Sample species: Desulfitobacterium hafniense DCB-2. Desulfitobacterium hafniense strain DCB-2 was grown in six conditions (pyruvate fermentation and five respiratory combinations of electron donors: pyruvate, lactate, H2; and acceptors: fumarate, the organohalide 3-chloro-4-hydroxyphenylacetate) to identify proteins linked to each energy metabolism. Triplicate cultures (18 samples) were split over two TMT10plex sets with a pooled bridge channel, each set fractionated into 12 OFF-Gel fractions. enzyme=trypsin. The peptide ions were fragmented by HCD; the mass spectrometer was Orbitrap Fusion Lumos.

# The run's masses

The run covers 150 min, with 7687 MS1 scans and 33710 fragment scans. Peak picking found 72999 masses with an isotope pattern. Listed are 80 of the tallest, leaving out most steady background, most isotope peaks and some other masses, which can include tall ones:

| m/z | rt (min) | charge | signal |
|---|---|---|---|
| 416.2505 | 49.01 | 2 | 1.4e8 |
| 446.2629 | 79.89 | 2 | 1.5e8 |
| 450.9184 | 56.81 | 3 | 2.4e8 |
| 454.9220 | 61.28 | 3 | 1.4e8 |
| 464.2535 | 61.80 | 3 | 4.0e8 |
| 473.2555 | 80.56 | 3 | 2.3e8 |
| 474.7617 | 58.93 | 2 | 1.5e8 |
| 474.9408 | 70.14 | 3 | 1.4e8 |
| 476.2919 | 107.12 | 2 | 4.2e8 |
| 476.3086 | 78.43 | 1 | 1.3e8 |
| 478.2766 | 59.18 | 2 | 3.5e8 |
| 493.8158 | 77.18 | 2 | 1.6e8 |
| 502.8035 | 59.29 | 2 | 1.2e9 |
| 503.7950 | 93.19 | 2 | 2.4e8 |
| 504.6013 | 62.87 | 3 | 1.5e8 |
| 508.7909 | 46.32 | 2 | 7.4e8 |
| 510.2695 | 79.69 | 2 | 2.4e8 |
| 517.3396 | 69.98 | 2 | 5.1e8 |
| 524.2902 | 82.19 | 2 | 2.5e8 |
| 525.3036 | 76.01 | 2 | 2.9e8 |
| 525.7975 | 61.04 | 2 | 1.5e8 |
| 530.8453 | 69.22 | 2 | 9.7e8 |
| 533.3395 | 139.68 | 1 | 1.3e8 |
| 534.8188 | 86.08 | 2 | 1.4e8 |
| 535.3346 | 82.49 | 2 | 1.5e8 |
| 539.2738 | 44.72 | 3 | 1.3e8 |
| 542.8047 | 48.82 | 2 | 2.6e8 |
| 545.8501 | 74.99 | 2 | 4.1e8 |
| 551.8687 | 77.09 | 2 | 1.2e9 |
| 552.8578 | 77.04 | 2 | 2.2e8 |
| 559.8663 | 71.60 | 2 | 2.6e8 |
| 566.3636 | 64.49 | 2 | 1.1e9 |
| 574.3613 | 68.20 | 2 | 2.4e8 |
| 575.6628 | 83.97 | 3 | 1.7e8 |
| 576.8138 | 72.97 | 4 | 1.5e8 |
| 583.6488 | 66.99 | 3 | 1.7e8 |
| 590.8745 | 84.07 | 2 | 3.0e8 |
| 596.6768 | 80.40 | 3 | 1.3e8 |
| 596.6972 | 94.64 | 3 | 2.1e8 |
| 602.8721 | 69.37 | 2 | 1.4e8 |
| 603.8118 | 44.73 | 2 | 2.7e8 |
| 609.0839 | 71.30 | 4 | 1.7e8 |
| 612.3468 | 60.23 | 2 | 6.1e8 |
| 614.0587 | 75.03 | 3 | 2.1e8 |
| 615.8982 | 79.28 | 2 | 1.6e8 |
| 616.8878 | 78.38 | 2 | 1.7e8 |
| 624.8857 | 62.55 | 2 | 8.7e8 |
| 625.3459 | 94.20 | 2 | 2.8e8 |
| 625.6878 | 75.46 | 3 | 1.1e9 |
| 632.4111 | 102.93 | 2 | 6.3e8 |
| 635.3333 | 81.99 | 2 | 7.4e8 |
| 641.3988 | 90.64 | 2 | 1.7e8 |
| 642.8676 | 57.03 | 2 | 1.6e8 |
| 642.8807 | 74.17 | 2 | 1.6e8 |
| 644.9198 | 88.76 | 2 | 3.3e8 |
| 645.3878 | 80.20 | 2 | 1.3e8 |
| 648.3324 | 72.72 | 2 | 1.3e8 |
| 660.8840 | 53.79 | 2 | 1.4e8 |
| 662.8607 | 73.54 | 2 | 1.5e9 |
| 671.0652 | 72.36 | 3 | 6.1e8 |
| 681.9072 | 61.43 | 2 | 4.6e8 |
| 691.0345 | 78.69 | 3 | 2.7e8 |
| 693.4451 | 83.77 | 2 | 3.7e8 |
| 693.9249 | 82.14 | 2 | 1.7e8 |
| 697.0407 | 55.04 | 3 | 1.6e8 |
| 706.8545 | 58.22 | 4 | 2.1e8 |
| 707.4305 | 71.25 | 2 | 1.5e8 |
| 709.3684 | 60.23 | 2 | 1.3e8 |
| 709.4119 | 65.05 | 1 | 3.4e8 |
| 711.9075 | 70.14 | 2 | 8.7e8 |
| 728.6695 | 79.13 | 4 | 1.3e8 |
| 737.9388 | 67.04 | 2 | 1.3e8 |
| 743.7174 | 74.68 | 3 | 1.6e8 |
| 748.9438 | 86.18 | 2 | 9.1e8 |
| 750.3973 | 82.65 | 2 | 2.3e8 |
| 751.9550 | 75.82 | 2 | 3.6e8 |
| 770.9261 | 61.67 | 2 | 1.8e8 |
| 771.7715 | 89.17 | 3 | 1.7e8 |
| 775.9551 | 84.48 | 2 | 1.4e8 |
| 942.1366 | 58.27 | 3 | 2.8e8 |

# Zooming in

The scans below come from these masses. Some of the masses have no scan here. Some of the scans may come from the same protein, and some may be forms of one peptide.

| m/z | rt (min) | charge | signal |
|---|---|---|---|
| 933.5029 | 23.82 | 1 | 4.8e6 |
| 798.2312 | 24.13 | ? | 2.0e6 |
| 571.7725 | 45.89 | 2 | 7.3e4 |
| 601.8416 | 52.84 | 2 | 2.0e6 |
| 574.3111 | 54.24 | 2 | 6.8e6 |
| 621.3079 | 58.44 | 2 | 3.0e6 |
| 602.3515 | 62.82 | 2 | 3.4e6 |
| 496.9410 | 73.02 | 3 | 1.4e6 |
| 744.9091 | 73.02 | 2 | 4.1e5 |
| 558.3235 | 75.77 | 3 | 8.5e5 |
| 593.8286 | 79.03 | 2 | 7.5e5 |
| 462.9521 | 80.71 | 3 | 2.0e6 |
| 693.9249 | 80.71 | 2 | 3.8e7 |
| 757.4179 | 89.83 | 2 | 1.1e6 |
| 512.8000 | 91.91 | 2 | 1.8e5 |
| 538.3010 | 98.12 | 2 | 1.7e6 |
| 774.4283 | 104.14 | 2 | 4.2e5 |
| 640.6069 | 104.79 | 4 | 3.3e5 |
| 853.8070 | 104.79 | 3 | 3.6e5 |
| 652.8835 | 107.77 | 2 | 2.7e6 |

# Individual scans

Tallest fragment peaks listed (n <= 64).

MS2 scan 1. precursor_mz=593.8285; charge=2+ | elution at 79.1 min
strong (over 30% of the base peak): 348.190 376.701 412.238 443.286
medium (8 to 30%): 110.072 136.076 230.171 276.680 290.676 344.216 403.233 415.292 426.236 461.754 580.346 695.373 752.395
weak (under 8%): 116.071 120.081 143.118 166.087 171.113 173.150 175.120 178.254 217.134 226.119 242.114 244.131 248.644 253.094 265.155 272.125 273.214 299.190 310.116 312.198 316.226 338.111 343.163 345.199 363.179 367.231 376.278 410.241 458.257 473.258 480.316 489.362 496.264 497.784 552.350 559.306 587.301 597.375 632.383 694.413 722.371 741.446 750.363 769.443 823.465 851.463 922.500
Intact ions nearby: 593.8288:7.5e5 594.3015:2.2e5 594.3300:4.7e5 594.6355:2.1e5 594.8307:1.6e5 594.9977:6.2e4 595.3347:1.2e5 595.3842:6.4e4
Hits:
  (tmt)-NVHDGVAVF (prob. 99%)
From: Iron-containing alcohol dehydrogenase (Dhaf_0514, B8FUT5)
Peak identities: immonium H 110.07; immonium F 120.08; int. VA-CO 143.12; y1 166.09; int. VA 171.11; cleaved tag 230.17; int. HD 253.09; y2 265.16; int. DGV 272.13; int. HDG 310.12; int. DGVA 343.16; b1 344.22; b4++ 348.19; b5++ 376.70; a2 415.29; b6++ 426.24; b2 443.29; b7++ 461.75; a3 552.35; b3 580.35; b4 695.37; b5 752.40; a6 823.47; b6 851.46; b7 922.50

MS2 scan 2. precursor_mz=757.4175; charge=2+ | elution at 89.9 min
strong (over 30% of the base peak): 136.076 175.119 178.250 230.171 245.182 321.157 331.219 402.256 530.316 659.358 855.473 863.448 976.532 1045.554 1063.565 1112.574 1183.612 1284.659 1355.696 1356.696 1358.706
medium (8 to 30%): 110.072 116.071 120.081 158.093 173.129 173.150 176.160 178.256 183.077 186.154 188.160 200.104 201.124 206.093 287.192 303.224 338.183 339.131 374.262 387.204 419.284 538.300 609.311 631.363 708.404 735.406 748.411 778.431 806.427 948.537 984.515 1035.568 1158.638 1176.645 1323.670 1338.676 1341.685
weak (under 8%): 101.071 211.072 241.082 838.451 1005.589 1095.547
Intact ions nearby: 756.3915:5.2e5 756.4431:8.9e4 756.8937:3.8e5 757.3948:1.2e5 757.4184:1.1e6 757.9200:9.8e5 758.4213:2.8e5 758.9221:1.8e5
Hits:
  (tmt)-TAQEFGLSIYR (prob. 99%)
From: uroporphyrinogen-III C-methyltransferase (Dhaf_3353, B8G2M1)
Peak identities: immonium Q 101.07; immonium F 120.08; immonium Y 136.08; y1-NH3 158.09; int. LS-CO 173.13; y1 175.12; int. AQ 200.10; int. LS 201.12; cleaved tag 230.17; a1 303.22; y2-NH3 321.16; b1 331.22; y2 338.18; a2 374.26; b2 402.26; b3 530.32; y4 538.30; a4 631.36; b4 659.36; y6 708.40; precursor-H2O++ 748.41; a5 778.43; b5 806.43; y7-NH3 838.45; y7 855.47; b6 863.45; a7 948.54; b7 976.53; y8 984.52; a8 1035.57; b8-H2O 1045.55; b8 1063.57; y9-NH3 1095.55; y9 1112.57; b9-H2O 1158.64; b9 1176.65; y10 1183.61

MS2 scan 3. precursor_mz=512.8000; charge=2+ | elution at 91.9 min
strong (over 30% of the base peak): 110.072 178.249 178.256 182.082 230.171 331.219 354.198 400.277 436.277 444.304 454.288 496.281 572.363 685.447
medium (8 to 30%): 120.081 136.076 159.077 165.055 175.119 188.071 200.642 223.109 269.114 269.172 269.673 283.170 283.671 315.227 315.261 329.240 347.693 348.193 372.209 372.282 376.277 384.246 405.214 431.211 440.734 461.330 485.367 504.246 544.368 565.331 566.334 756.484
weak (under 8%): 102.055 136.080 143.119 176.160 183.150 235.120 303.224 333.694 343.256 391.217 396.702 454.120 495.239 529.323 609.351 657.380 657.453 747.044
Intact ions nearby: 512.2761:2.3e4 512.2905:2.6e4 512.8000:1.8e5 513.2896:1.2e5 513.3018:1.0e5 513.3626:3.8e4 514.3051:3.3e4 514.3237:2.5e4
Hits:
  (tmt)-TLQLASY (prob. 98%)
From: Iron-containing alcohol dehydrogenase (Dhaf_2180, B8FSK3)
Peak identities: immonium Y 136.08; y1 182.08; cleaved tag 230.17; y2 269.11; a1 303.22; b1 331.22; b2 444.30; a3 544.37; b3 572.36; a4 657.45; b4 685.45; b5 756.48

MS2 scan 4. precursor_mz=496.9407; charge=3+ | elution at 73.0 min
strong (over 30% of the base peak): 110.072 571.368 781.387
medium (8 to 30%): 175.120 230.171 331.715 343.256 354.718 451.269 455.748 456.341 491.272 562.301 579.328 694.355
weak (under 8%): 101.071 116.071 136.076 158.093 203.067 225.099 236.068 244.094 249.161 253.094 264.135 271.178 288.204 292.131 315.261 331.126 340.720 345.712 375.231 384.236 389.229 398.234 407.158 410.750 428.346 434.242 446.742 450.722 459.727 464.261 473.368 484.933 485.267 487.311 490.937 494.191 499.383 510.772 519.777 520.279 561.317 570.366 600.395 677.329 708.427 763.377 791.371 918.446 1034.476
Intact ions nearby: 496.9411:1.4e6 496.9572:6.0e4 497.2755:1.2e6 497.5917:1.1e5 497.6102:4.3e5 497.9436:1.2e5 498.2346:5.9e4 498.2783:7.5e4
Hits:
  (tmt)-LLDHSDQYIR (prob. 99%)
From: TPM domain-containing protein (Dhaf_3077, B8G039)
Peak identities: immonium Q 101.07; immonium H 110.07; immonium Y 136.08; y1-NH3 158.09; y1 175.12; int. SD 203.07; int. HS 225.10; cleaved tag 230.17; int. DQ 244.09; int. DH 253.09; int. QY-CO 264.14; y2-NH3 271.18; y2 288.20; int. QY 292.13; a1 315.26; int. SDQ 331.13; b1 343.26; b4-H2O++ 345.71; b4++ 354.72; b5-H2O++ 389.23; b5++ 398.23; int. DQY 407.16; a2 428.35; y3-NH3 434.24; b6-H2O++ 446.74; y7-H2O++ 450.72; y3 451.27; b6++ 455.75; b2 456.34; y7++ 459.73; precursor-H2O+++ 490.94; int. SDQY 494.19; b7-H2O++ 510.77; b7++ 519.78; b7++ iso1 520.28; y4-H2O 561.32; y4-NH3 562.30; b3 571.37; y4 579.33; y5-NH3 677.33; y5 694.36; b4 708.43; y6-H2O 763.38; y6 781.39; y7 918.45

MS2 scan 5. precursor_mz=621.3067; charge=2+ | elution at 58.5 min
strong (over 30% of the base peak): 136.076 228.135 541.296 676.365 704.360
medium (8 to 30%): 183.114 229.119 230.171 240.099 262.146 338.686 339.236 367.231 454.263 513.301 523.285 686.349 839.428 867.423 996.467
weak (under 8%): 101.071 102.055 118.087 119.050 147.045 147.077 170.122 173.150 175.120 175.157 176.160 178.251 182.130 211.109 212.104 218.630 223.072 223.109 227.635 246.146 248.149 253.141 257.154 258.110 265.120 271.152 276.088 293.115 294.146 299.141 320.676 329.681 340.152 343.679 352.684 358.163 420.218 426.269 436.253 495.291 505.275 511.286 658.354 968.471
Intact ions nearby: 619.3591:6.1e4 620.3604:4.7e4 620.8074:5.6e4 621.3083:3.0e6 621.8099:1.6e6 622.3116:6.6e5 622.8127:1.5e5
Hits:
  (tmt)-HSSYYEQV (prob. 99%)
From: Uncharacterized protein (Dhaf_2993, B8FYU3)
Peak identities: immonium Q 101.07; immonium E 102.06; y1 118.09; immonium Y 136.08; y2-H2O 228.14; y2-NH3 229.12; cleaved tag 230.17; int. EQ-H2O 240.10; y2 246.15; int. EQ 258.11; int. YE-CO 265.12; int. YE 293.12; a1 339.24; b4-H2O++ 343.68; b4++ 352.68; y3-NH3 358.16; b1 367.23; a2 426.27; b2-H2O 436.25; b2 454.26; a3 513.30; b3-H2O 523.29; b3 541.30; a4 676.37; b4-H2O 686.35; b4 704.36; a5 839.43; b5 867.42; a6 968.47; b6 996.47

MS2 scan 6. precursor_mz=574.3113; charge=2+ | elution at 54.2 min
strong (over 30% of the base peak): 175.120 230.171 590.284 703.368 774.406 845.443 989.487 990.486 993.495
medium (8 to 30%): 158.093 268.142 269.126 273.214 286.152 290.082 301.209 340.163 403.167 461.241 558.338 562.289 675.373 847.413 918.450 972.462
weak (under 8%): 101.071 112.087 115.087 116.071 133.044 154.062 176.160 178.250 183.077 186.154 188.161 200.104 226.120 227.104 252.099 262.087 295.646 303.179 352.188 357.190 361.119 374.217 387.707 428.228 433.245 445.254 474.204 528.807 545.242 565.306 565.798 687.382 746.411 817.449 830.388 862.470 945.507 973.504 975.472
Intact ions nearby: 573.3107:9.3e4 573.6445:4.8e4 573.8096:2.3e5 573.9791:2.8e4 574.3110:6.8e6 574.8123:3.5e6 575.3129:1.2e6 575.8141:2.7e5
Hits:
  (tmt)-AC(cam)ELAAQR (prob. 99%)
From: Cysteine desulfurase IscS (iscS, B8FQR1)
Peak identities: immonium Q 101.07; immonium R-NH3 112.09; immonium C(cam) 133.04; y1-NH3 158.09; y1 175.12; int. AQ 200.10; cleaved tag 230.17; int. C(cam)E-CO 262.09; a1 273.21; y2-NH3 286.15; int. C(cam)E 290.08; b1 301.21; y2 303.18; y3-NH3 357.19; y3 374.22; int. C(cam)EL 403.17; y4-NH3 428.23; a2 433.25; y4 445.25; b2 461.24; int. C(cam)ELA 474.20; y5 558.34; a3 562.29; precursor-H2O++ 565.31; precursor-NH3++ 565.80; b3 590.28; a4 675.37; y6 687.38; b4 703.37; a5 746.41; b5 774.41; a6 817.45; y7-NH3 830.39; b6 845.44; y7 847.41; a7 945.51; b7 973.50

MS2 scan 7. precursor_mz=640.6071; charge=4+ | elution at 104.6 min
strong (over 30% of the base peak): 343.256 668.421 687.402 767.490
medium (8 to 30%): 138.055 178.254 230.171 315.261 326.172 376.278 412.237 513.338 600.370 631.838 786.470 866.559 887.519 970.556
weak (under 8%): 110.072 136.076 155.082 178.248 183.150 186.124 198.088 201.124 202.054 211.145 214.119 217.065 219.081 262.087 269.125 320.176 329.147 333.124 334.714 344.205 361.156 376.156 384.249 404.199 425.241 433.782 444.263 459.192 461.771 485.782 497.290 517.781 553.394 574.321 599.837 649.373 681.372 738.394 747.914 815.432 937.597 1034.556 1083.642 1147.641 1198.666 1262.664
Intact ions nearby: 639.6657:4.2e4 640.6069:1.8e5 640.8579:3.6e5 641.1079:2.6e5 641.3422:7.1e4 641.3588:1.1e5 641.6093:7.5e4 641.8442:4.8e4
Hits:
  (tmt)-IPIDVVAM(ox)NVDLM(ox)TVSSHK(tmt) (prob. 99%)
From: Cysteine desulfurase IscS (iscS, B8FQR1)
Peak identities: immonium H 110.07; int. PI-CO 183.15; int. NV-CO 186.12; int. TV 201.12; int. PI 211.15; int. NV 214.12; int. AM(ox) 219.08; cleaved tag 230.17; int. M(ox)N 262.09; a1 315.26; int. PID 326.17; int. NVD 329.15; int. AM(ox)N 333.12; b1 343.26; y4++ 344.21; int. M(ox)NV 361.16; int. DLM(ox) 376.16; y1 376.28; int. PIDV 425.24; y6++ 444.26; y7-CH4SO++ 485.78; y2 513.34; y7++ 517.78; b3 553.39; y8++ 574.32; y9-CH4SO++ 599.84; y3 600.37; y9++ 631.84; y10-CH4SO++ 649.37; b4 668.42; y10++ 681.37; y4 687.40; y11++ 738.39; b5 767.49; y5 786.47; b6 866.56; y6 887.52; b7 937.60; y7-CH4SO 970.56; y7 1034.56; y8-CH4SO 1083.64; y8 1147.64; b9 1198.67; y9 1262.66

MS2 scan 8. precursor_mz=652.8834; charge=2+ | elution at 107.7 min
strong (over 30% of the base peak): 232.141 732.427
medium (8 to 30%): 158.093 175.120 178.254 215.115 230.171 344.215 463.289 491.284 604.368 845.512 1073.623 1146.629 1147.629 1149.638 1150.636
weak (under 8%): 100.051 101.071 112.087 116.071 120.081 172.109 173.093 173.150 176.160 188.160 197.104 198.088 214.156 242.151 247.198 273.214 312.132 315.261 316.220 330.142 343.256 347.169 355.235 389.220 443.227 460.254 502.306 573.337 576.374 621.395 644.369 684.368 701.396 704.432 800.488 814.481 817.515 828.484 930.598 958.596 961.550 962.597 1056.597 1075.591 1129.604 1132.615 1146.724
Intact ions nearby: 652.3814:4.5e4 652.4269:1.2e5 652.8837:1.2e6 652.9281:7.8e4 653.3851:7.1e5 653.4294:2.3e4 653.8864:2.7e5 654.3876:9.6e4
Hits:
  (tmt)-NFLQLIDGR (prob. 99%)
From: uroporphyrinogen-III C-methyltransferase (Dhaf_3353, B8G2M1)
Peak identities: immonium Q 101.07; immonium R-NH3 112.09; immonium F 120.08; y1-NH3 158.09; y1 175.12; int. LQ-CO 214.16; y2-NH3 215.12; cleaved tag 230.17; y2 232.14; int. LQ 242.15; a1 316.22; y3-NH3 330.14; b1 344.22; y3 347.17; int. LQL 355.24; int. FLQ 389.22; y4-NH3 443.23; y4 460.25; a2 463.29; b2 491.28; int. FLQL 502.31; y5 573.34; a3 576.37; b3 604.37; precursor-NH3++ 644.37; y6-NH3 684.37; y6 701.40; a4 704.43; b4 732.43; y7 814.48; a5 817.52; b5-NH3 828.48; b5 845.51; a6 930.60; b6 958.60; y8 961.55; b7-NH3 1056.60; b7 1073.62

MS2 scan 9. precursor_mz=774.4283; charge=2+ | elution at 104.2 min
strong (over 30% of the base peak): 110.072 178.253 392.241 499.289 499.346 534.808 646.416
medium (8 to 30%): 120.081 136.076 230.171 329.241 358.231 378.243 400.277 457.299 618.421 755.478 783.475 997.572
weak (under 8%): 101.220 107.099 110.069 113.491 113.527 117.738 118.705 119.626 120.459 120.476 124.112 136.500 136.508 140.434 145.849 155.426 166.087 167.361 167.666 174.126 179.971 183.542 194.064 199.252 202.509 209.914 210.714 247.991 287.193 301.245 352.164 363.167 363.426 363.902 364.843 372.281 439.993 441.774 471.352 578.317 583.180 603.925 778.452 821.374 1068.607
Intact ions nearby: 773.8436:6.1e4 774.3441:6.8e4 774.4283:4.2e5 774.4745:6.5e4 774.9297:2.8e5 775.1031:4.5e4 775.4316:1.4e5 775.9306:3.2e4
Hits:
  (tmt)-GIVFHVDAVQSF (prob. 99%)
From: Cysteine desulfurase IscS (iscS, B8FQR1)
Peak identities: immonium H 110.07; immonium F 120.08; y1 166.09; cleaved tag 230.17; b1 287.19; int. HVD 352.16; y3-H2O 363.17; a2 372.28; b2 400.28; b6++ 441.77; a3 471.35; b7++ 499.29; b3 499.35; b8++ 534.81; a4 618.42; b4 646.42; a5 755.48; b5 783.48; b7 997.57; b8 1068.61

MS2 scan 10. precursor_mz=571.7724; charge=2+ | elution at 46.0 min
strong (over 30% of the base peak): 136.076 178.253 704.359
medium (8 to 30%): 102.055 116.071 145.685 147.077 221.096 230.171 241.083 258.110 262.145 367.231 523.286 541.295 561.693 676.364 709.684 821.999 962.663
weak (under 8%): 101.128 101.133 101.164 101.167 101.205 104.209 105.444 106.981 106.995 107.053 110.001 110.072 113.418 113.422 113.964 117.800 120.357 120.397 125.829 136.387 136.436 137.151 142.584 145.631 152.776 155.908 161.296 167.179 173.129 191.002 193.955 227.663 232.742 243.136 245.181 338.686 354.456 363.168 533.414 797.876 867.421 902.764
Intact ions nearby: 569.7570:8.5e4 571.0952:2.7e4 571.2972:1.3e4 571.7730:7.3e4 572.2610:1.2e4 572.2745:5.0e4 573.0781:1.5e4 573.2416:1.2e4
Relative to scan 5, the neutral mass is about 99.07 Da lighter. The peaks in common include that scan's b1, b3, b4 and b5. Shifted by that mass: scan 5's y2 to 147.08 (y1 here).
Hits:
  (tmt)-HSSYYEQ (prob. 95%)
From: Uncharacterized protein (Dhaf_2993, B8FYU3)
Peak identities: immonium E 102.06; immonium H 110.07; immonium Y 136.08; y1 147.08; cleaved tag 230.17; y2-H2O 258.11; b1 367.23; b3-H2O 523.29; b3 541.30; a4 676.36; b4 704.36; b5 867.42

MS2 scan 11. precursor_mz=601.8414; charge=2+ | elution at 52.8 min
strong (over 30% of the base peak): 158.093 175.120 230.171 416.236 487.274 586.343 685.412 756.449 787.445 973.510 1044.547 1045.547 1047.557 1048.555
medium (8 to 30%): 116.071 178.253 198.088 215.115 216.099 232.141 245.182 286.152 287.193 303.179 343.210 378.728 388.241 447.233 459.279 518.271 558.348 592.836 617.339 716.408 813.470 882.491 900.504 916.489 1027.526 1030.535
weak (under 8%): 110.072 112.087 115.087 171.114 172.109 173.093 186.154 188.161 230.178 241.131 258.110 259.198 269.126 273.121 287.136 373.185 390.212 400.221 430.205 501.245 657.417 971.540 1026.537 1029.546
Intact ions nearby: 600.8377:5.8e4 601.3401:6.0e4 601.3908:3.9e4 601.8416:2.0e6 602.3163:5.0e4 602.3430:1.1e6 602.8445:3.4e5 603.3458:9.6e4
Hits:
  (tmt)-GEAVVAGSAGR (prob. 99%)
From: Copper ion binding protein (Dhaf_3726, B8FRI2)
Peak identities: immonium R-NH3 112.09; y1-NH3 158.09; int. AV 171.11; y1 175.12; int. AGS-H2O 198.09; y2-NH3 215.12; int. AGS 216.10; cleaved tag 230.17; y2 232.14; a1 259.20; int. GSAG 273.12; y3-NH3 286.15; int. AGSA 287.14; b1 287.19; y3 303.18; y4-NH3 373.19; a2 388.24; y4 390.21; b2 416.24; y5-NH3 430.21; y5 447.23; a3 459.28; b3 487.27; y6-NH3 501.25; y6 518.27; a4 558.35; b4 586.34; precursor-H2O++ 592.84; y7 617.34; a5 657.42; b5 685.41; y8 716.41; b6 756.45; y9 787.45; b7 813.47; b8-H2O 882.49; b8 900.50; y10 916.49; b9 971.54

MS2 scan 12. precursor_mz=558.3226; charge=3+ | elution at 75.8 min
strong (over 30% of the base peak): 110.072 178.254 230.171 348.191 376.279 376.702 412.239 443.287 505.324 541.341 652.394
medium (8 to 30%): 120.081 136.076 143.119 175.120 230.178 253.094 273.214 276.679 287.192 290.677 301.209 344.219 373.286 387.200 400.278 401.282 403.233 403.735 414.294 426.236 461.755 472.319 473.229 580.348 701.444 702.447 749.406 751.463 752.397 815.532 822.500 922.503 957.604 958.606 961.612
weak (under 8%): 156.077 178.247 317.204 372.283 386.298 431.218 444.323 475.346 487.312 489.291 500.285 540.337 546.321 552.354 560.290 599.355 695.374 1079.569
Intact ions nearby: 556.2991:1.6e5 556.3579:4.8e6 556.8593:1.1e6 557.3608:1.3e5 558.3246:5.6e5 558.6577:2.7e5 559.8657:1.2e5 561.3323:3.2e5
Compared with scan 1, this peptide measures about 486.30 Da heavier. Shared peaks include scan 1's b3, b4, b4++, b5, b5++, b6++, b7 and b7++. Shifted by that mass: scan 1's y1 to 652.39 (y3 here), y2 to 751.46 (y4 here).
Hits:
  (tmt)-NVHDGVAVFEK(tmt) (prob. 99%)
From: Iron-containing alcohol dehydrogenase (Dhaf_0514, B8FUT5)
Peak identities: immonium H 110.07; immonium F 120.08; cleaved tag 230.17; int. HD 253.09; b3++ 290.68; b1 344.22; b4++ 348.19; y1 376.28; b5++ 376.70; b6++ 426.24; b2 443.29; b7++ 461.76; y2-H2O 487.31; y2 505.32; a3 552.35; b3 580.35; y3 652.39; b4 695.37; y4 751.46; b5 752.40; y5 822.50; b7 922.50

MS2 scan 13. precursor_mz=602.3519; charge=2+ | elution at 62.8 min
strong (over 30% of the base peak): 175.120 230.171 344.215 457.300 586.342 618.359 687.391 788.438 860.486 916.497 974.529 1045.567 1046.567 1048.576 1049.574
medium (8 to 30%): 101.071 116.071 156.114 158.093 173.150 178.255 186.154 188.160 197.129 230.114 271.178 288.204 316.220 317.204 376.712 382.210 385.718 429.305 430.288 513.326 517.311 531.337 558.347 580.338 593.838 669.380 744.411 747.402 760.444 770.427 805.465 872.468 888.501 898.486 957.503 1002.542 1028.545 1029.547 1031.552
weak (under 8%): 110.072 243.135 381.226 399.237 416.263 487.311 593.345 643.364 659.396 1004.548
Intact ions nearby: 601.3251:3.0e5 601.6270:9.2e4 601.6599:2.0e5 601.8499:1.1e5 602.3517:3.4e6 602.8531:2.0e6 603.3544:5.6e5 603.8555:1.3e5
Hits:
  (tmt)-NLETTQIR (prob. 99%)
From: 2-hydroxyglutaryl-CoA dehydratase D-component (Dhaf_3912, B8FSD9)
Peak identities: immonium Q 101.07; y1-NH3 158.09; y1 175.12; int. TQ 230.11; cleaved tag 230.17; int. LE 243.14; y2-NH3 271.18; y2 288.20; a1 316.22; b1 344.22; y3-NH3 399.24; y3 416.26; a2 429.31; b2 457.30; y4 517.31; a3 558.35; b3 586.34; precursor-H2O++ 593.35; precursor-NH3++ 593.84; y5 618.36; a4 659.40; b4-H2O 669.38; b4 687.39; y6 747.40; a5 760.44; b5-H2O 770.43; b5 788.44; y7 860.49; a6 888.50; b6-H2O 898.49; b6 916.50

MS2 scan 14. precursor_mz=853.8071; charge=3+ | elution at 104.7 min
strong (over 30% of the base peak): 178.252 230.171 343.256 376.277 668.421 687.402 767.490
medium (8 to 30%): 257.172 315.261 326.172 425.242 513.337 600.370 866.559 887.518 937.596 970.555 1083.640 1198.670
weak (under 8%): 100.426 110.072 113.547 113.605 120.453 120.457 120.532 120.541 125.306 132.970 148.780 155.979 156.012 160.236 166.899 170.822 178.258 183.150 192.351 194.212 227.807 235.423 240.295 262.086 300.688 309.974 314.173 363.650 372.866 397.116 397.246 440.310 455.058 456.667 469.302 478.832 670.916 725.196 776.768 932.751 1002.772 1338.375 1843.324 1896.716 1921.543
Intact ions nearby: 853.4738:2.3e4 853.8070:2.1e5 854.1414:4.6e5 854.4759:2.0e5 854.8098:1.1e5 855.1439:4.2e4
The same neutral mass as scan 7, at another charge and at about the same time. Recurring here: that scan's b6, b7, b9, y1, y2, y3, y4 and y6.
Hits:
  (tmt)-IPIDVVAM(ox)NVDLM(ox)TVSSHK(tmt) (prob. 99%)
From: Cysteine desulfurase IscS (iscS, B8FQR1)
Peak identities: immonium H 110.07; cleaved tag 230.17; y2++ 257.17; int. M(ox)N 262.09; y3++ 300.69; int. DVV 314.17; a1 315.26; int. PID 326.17; b1 343.26; y1 376.28; int. PIDV 425.24; b2 440.31; y2 513.34; y3 600.37; b4 668.42; y4 687.40; b5 767.49; b6 866.56; y6 887.52; b7 937.60; y7-CH4SO 970.56; y8-CH4SO 1083.64; b9 1198.67

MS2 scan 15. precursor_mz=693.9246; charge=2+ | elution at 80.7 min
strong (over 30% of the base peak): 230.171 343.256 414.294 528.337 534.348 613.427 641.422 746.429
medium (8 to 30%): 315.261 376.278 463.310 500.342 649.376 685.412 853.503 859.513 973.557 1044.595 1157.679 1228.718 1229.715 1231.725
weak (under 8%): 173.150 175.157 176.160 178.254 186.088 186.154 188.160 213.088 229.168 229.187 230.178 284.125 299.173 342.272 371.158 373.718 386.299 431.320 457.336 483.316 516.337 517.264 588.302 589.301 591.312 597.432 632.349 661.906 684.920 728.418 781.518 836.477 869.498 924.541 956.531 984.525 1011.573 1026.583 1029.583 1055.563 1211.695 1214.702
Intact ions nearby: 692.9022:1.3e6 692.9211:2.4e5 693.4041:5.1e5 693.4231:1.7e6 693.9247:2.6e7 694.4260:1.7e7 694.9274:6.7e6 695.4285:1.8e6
Hits:
  (tmt)-LANLPDASK(tmt) (prob. 99%)
From: Uncharacterized protein (Dhaf_2993, B8FYU3)
Peak identities: int. AN 186.09; int. PD 213.09; cleaved tag 230.17; int. PDA 284.13; int. ANL 299.17; a1 315.26; b1 343.26; int. PDAS 371.16; y5++ 373.72; y1 376.28; a2 386.30; b2 414.29; y2 463.31; a3 500.34; y3-H2O 516.34; b3 528.34; y3 534.35; a4 613.43; y4-NH3 632.35; b4 641.42; y4 649.38; precursor-H2O++ 684.92; precursor-NH3++ 685.41; y5-H2O 728.42; y5 746.43; b6-NH3 836.48; b6 853.50; y6 859.51; b7 924.54; y7-NH3 956.53; y7 973.56; b8 1011.57; y8-H2O 1026.58; y8 1044.60

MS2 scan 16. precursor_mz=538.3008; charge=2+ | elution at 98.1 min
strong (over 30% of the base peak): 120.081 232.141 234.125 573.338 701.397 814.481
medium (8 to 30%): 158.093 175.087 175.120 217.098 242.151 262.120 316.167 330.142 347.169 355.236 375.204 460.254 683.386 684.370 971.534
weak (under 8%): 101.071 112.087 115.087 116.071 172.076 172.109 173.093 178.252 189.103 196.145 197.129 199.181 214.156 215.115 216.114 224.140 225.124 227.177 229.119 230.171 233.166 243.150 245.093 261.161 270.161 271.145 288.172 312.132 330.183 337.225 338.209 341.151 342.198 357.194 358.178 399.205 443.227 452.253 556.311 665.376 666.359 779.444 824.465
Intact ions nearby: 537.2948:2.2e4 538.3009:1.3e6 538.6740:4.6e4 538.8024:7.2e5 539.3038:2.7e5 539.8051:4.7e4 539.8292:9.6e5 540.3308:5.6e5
Against scan 8, this peptide measures about 229.17 Da lighter. Shared peaks include scan 8's y1, y2, y3, y4, y5, y6 and y7. Shifted by that mass: that scan's b2 to 262.12, b3 to 375.20.
Hits:
  NFLQLIDGR (prob. 99%)
From: uroporphyrinogen-III C-methyltransferase (Dhaf_3353, B8G2M1)
Peak identities: immonium Q 101.07; immonium R-NH3 112.09; immonium F 120.08; y1-NH3 158.09; y1 175.12; int. LI-CO 199.18; int. LQ-CO 214.16; y2-NH3 215.12; int. LI 227.18; int. ID 229.12; y2 232.14; int. FL-CO 233.17; a2 234.13; int. LQ 242.15; b2-NH3 245.09; int. FL 261.16; b2 262.12; y3-NH3 330.14; y6-H2O++ 342.20; y3 347.17; int. LQL 355.24; b3-H2O 357.19; b3-NH3 358.18; b3 375.20; y4-NH3 443.23; y4 460.25; y5-NH3 556.31; y5 573.34; y6-H2O 683.39; y6-NH3 684.37; y6 701.40; y7 814.48

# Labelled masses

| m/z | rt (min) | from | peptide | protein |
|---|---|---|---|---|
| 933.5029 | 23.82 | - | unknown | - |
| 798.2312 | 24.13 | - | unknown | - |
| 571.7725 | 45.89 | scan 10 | (tmt)-HSSYYEQ | Uncharacterized protein (B8FYU3) |
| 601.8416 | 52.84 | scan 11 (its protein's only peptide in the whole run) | (tmt)-GEAVVAGSAGR | Copper ion binding protein (B8FRI2) (rests on one peptide) |
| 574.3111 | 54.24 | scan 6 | (tmt)-AC(cam)ELAAQR | iscS |
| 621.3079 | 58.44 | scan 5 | (tmt)-HSSYYEQV | Uncharacterized protein (B8FYU3) |
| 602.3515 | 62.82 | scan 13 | (tmt)-NLETTQIR | 2-hydroxyglutaryl-CoA dehydratase D-component (B8FSD9) |
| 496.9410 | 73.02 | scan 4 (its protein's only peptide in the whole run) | (tmt)-LLDHSDQYIR | TPM domain-containing protein (B8G039) (rests on one peptide) |
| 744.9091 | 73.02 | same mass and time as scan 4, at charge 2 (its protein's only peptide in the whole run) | (tmt)-LLDHSDQYIR | TPM domain-containing protein (B8G039) (rests on one peptide) |
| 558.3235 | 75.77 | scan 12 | (tmt)-NVHDGVAVFEK(tmt) | Iron-containing alcohol dehydrogenase (B8FUT5) |
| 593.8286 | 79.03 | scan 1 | (tmt)-NVHDGVAVF | Iron-containing alcohol dehydrogenase (B8FUT5) |
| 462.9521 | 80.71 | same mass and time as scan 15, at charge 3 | (tmt)-LANLPDASK(tmt) | Uncharacterized protein (B8FYU3) |
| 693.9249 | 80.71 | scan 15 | (tmt)-LANLPDASK(tmt) | Uncharacterized protein (B8FYU3) |
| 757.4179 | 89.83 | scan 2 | (tmt)-TAQEFGLSIYR | uroporphyrinogen-III C-methyltransferase (B8G2M1) |
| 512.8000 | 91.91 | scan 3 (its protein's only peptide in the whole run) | (tmt)-TLQLASY | Iron-containing alcohol dehydrogenase (B8FSK3) (rests on one peptide) |
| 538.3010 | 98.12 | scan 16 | NFLQLIDGR | uroporphyrinogen-III C-methyltransferase (B8G2M1) |
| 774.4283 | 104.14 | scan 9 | (tmt)-GIVFHVDAVQSF | iscS |
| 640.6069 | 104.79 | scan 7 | (tmt)-IPIDVVAM(ox)NVDLM(ox)TVSSHK(tmt) | iscS |
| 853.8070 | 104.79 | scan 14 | (tmt)-IPIDVVAM(ox)NVDLM(ox)TVSSHK(tmt) | iscS |
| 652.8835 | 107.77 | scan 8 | (tmt)-NFLQLIDGR | uroporphyrinogen-III C-methyltransferase (B8G2M1) |

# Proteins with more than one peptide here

- Scans 1 and 12: 2 peptides of Iron-containing alcohol dehydrogenase (Dhaf_0514, B8FUT5). These scans cover residues 80-90 of its 387 residues.
- Scans 2, 8 and 16: 2 peptides of uroporphyrinogen-III C-methyltransferase (Dhaf_3353, B8G2M1). These scans cover residues 447-455 and 474-484 of its 504 residues.
- Scans 5, 10 and 15: 3 peptides of Uncharacterized protein (Dhaf_2993, B8FYU3). These scans cover residues 30-37 and 47-55 of its 66 residues.
- Scans 6, 7, 9 and 14: 3 peptides of Cysteine desulfurase IscS (iscS, B8FQR1). These scans cover residues 170-181, 184-202 and 249-256 of its 400 residues.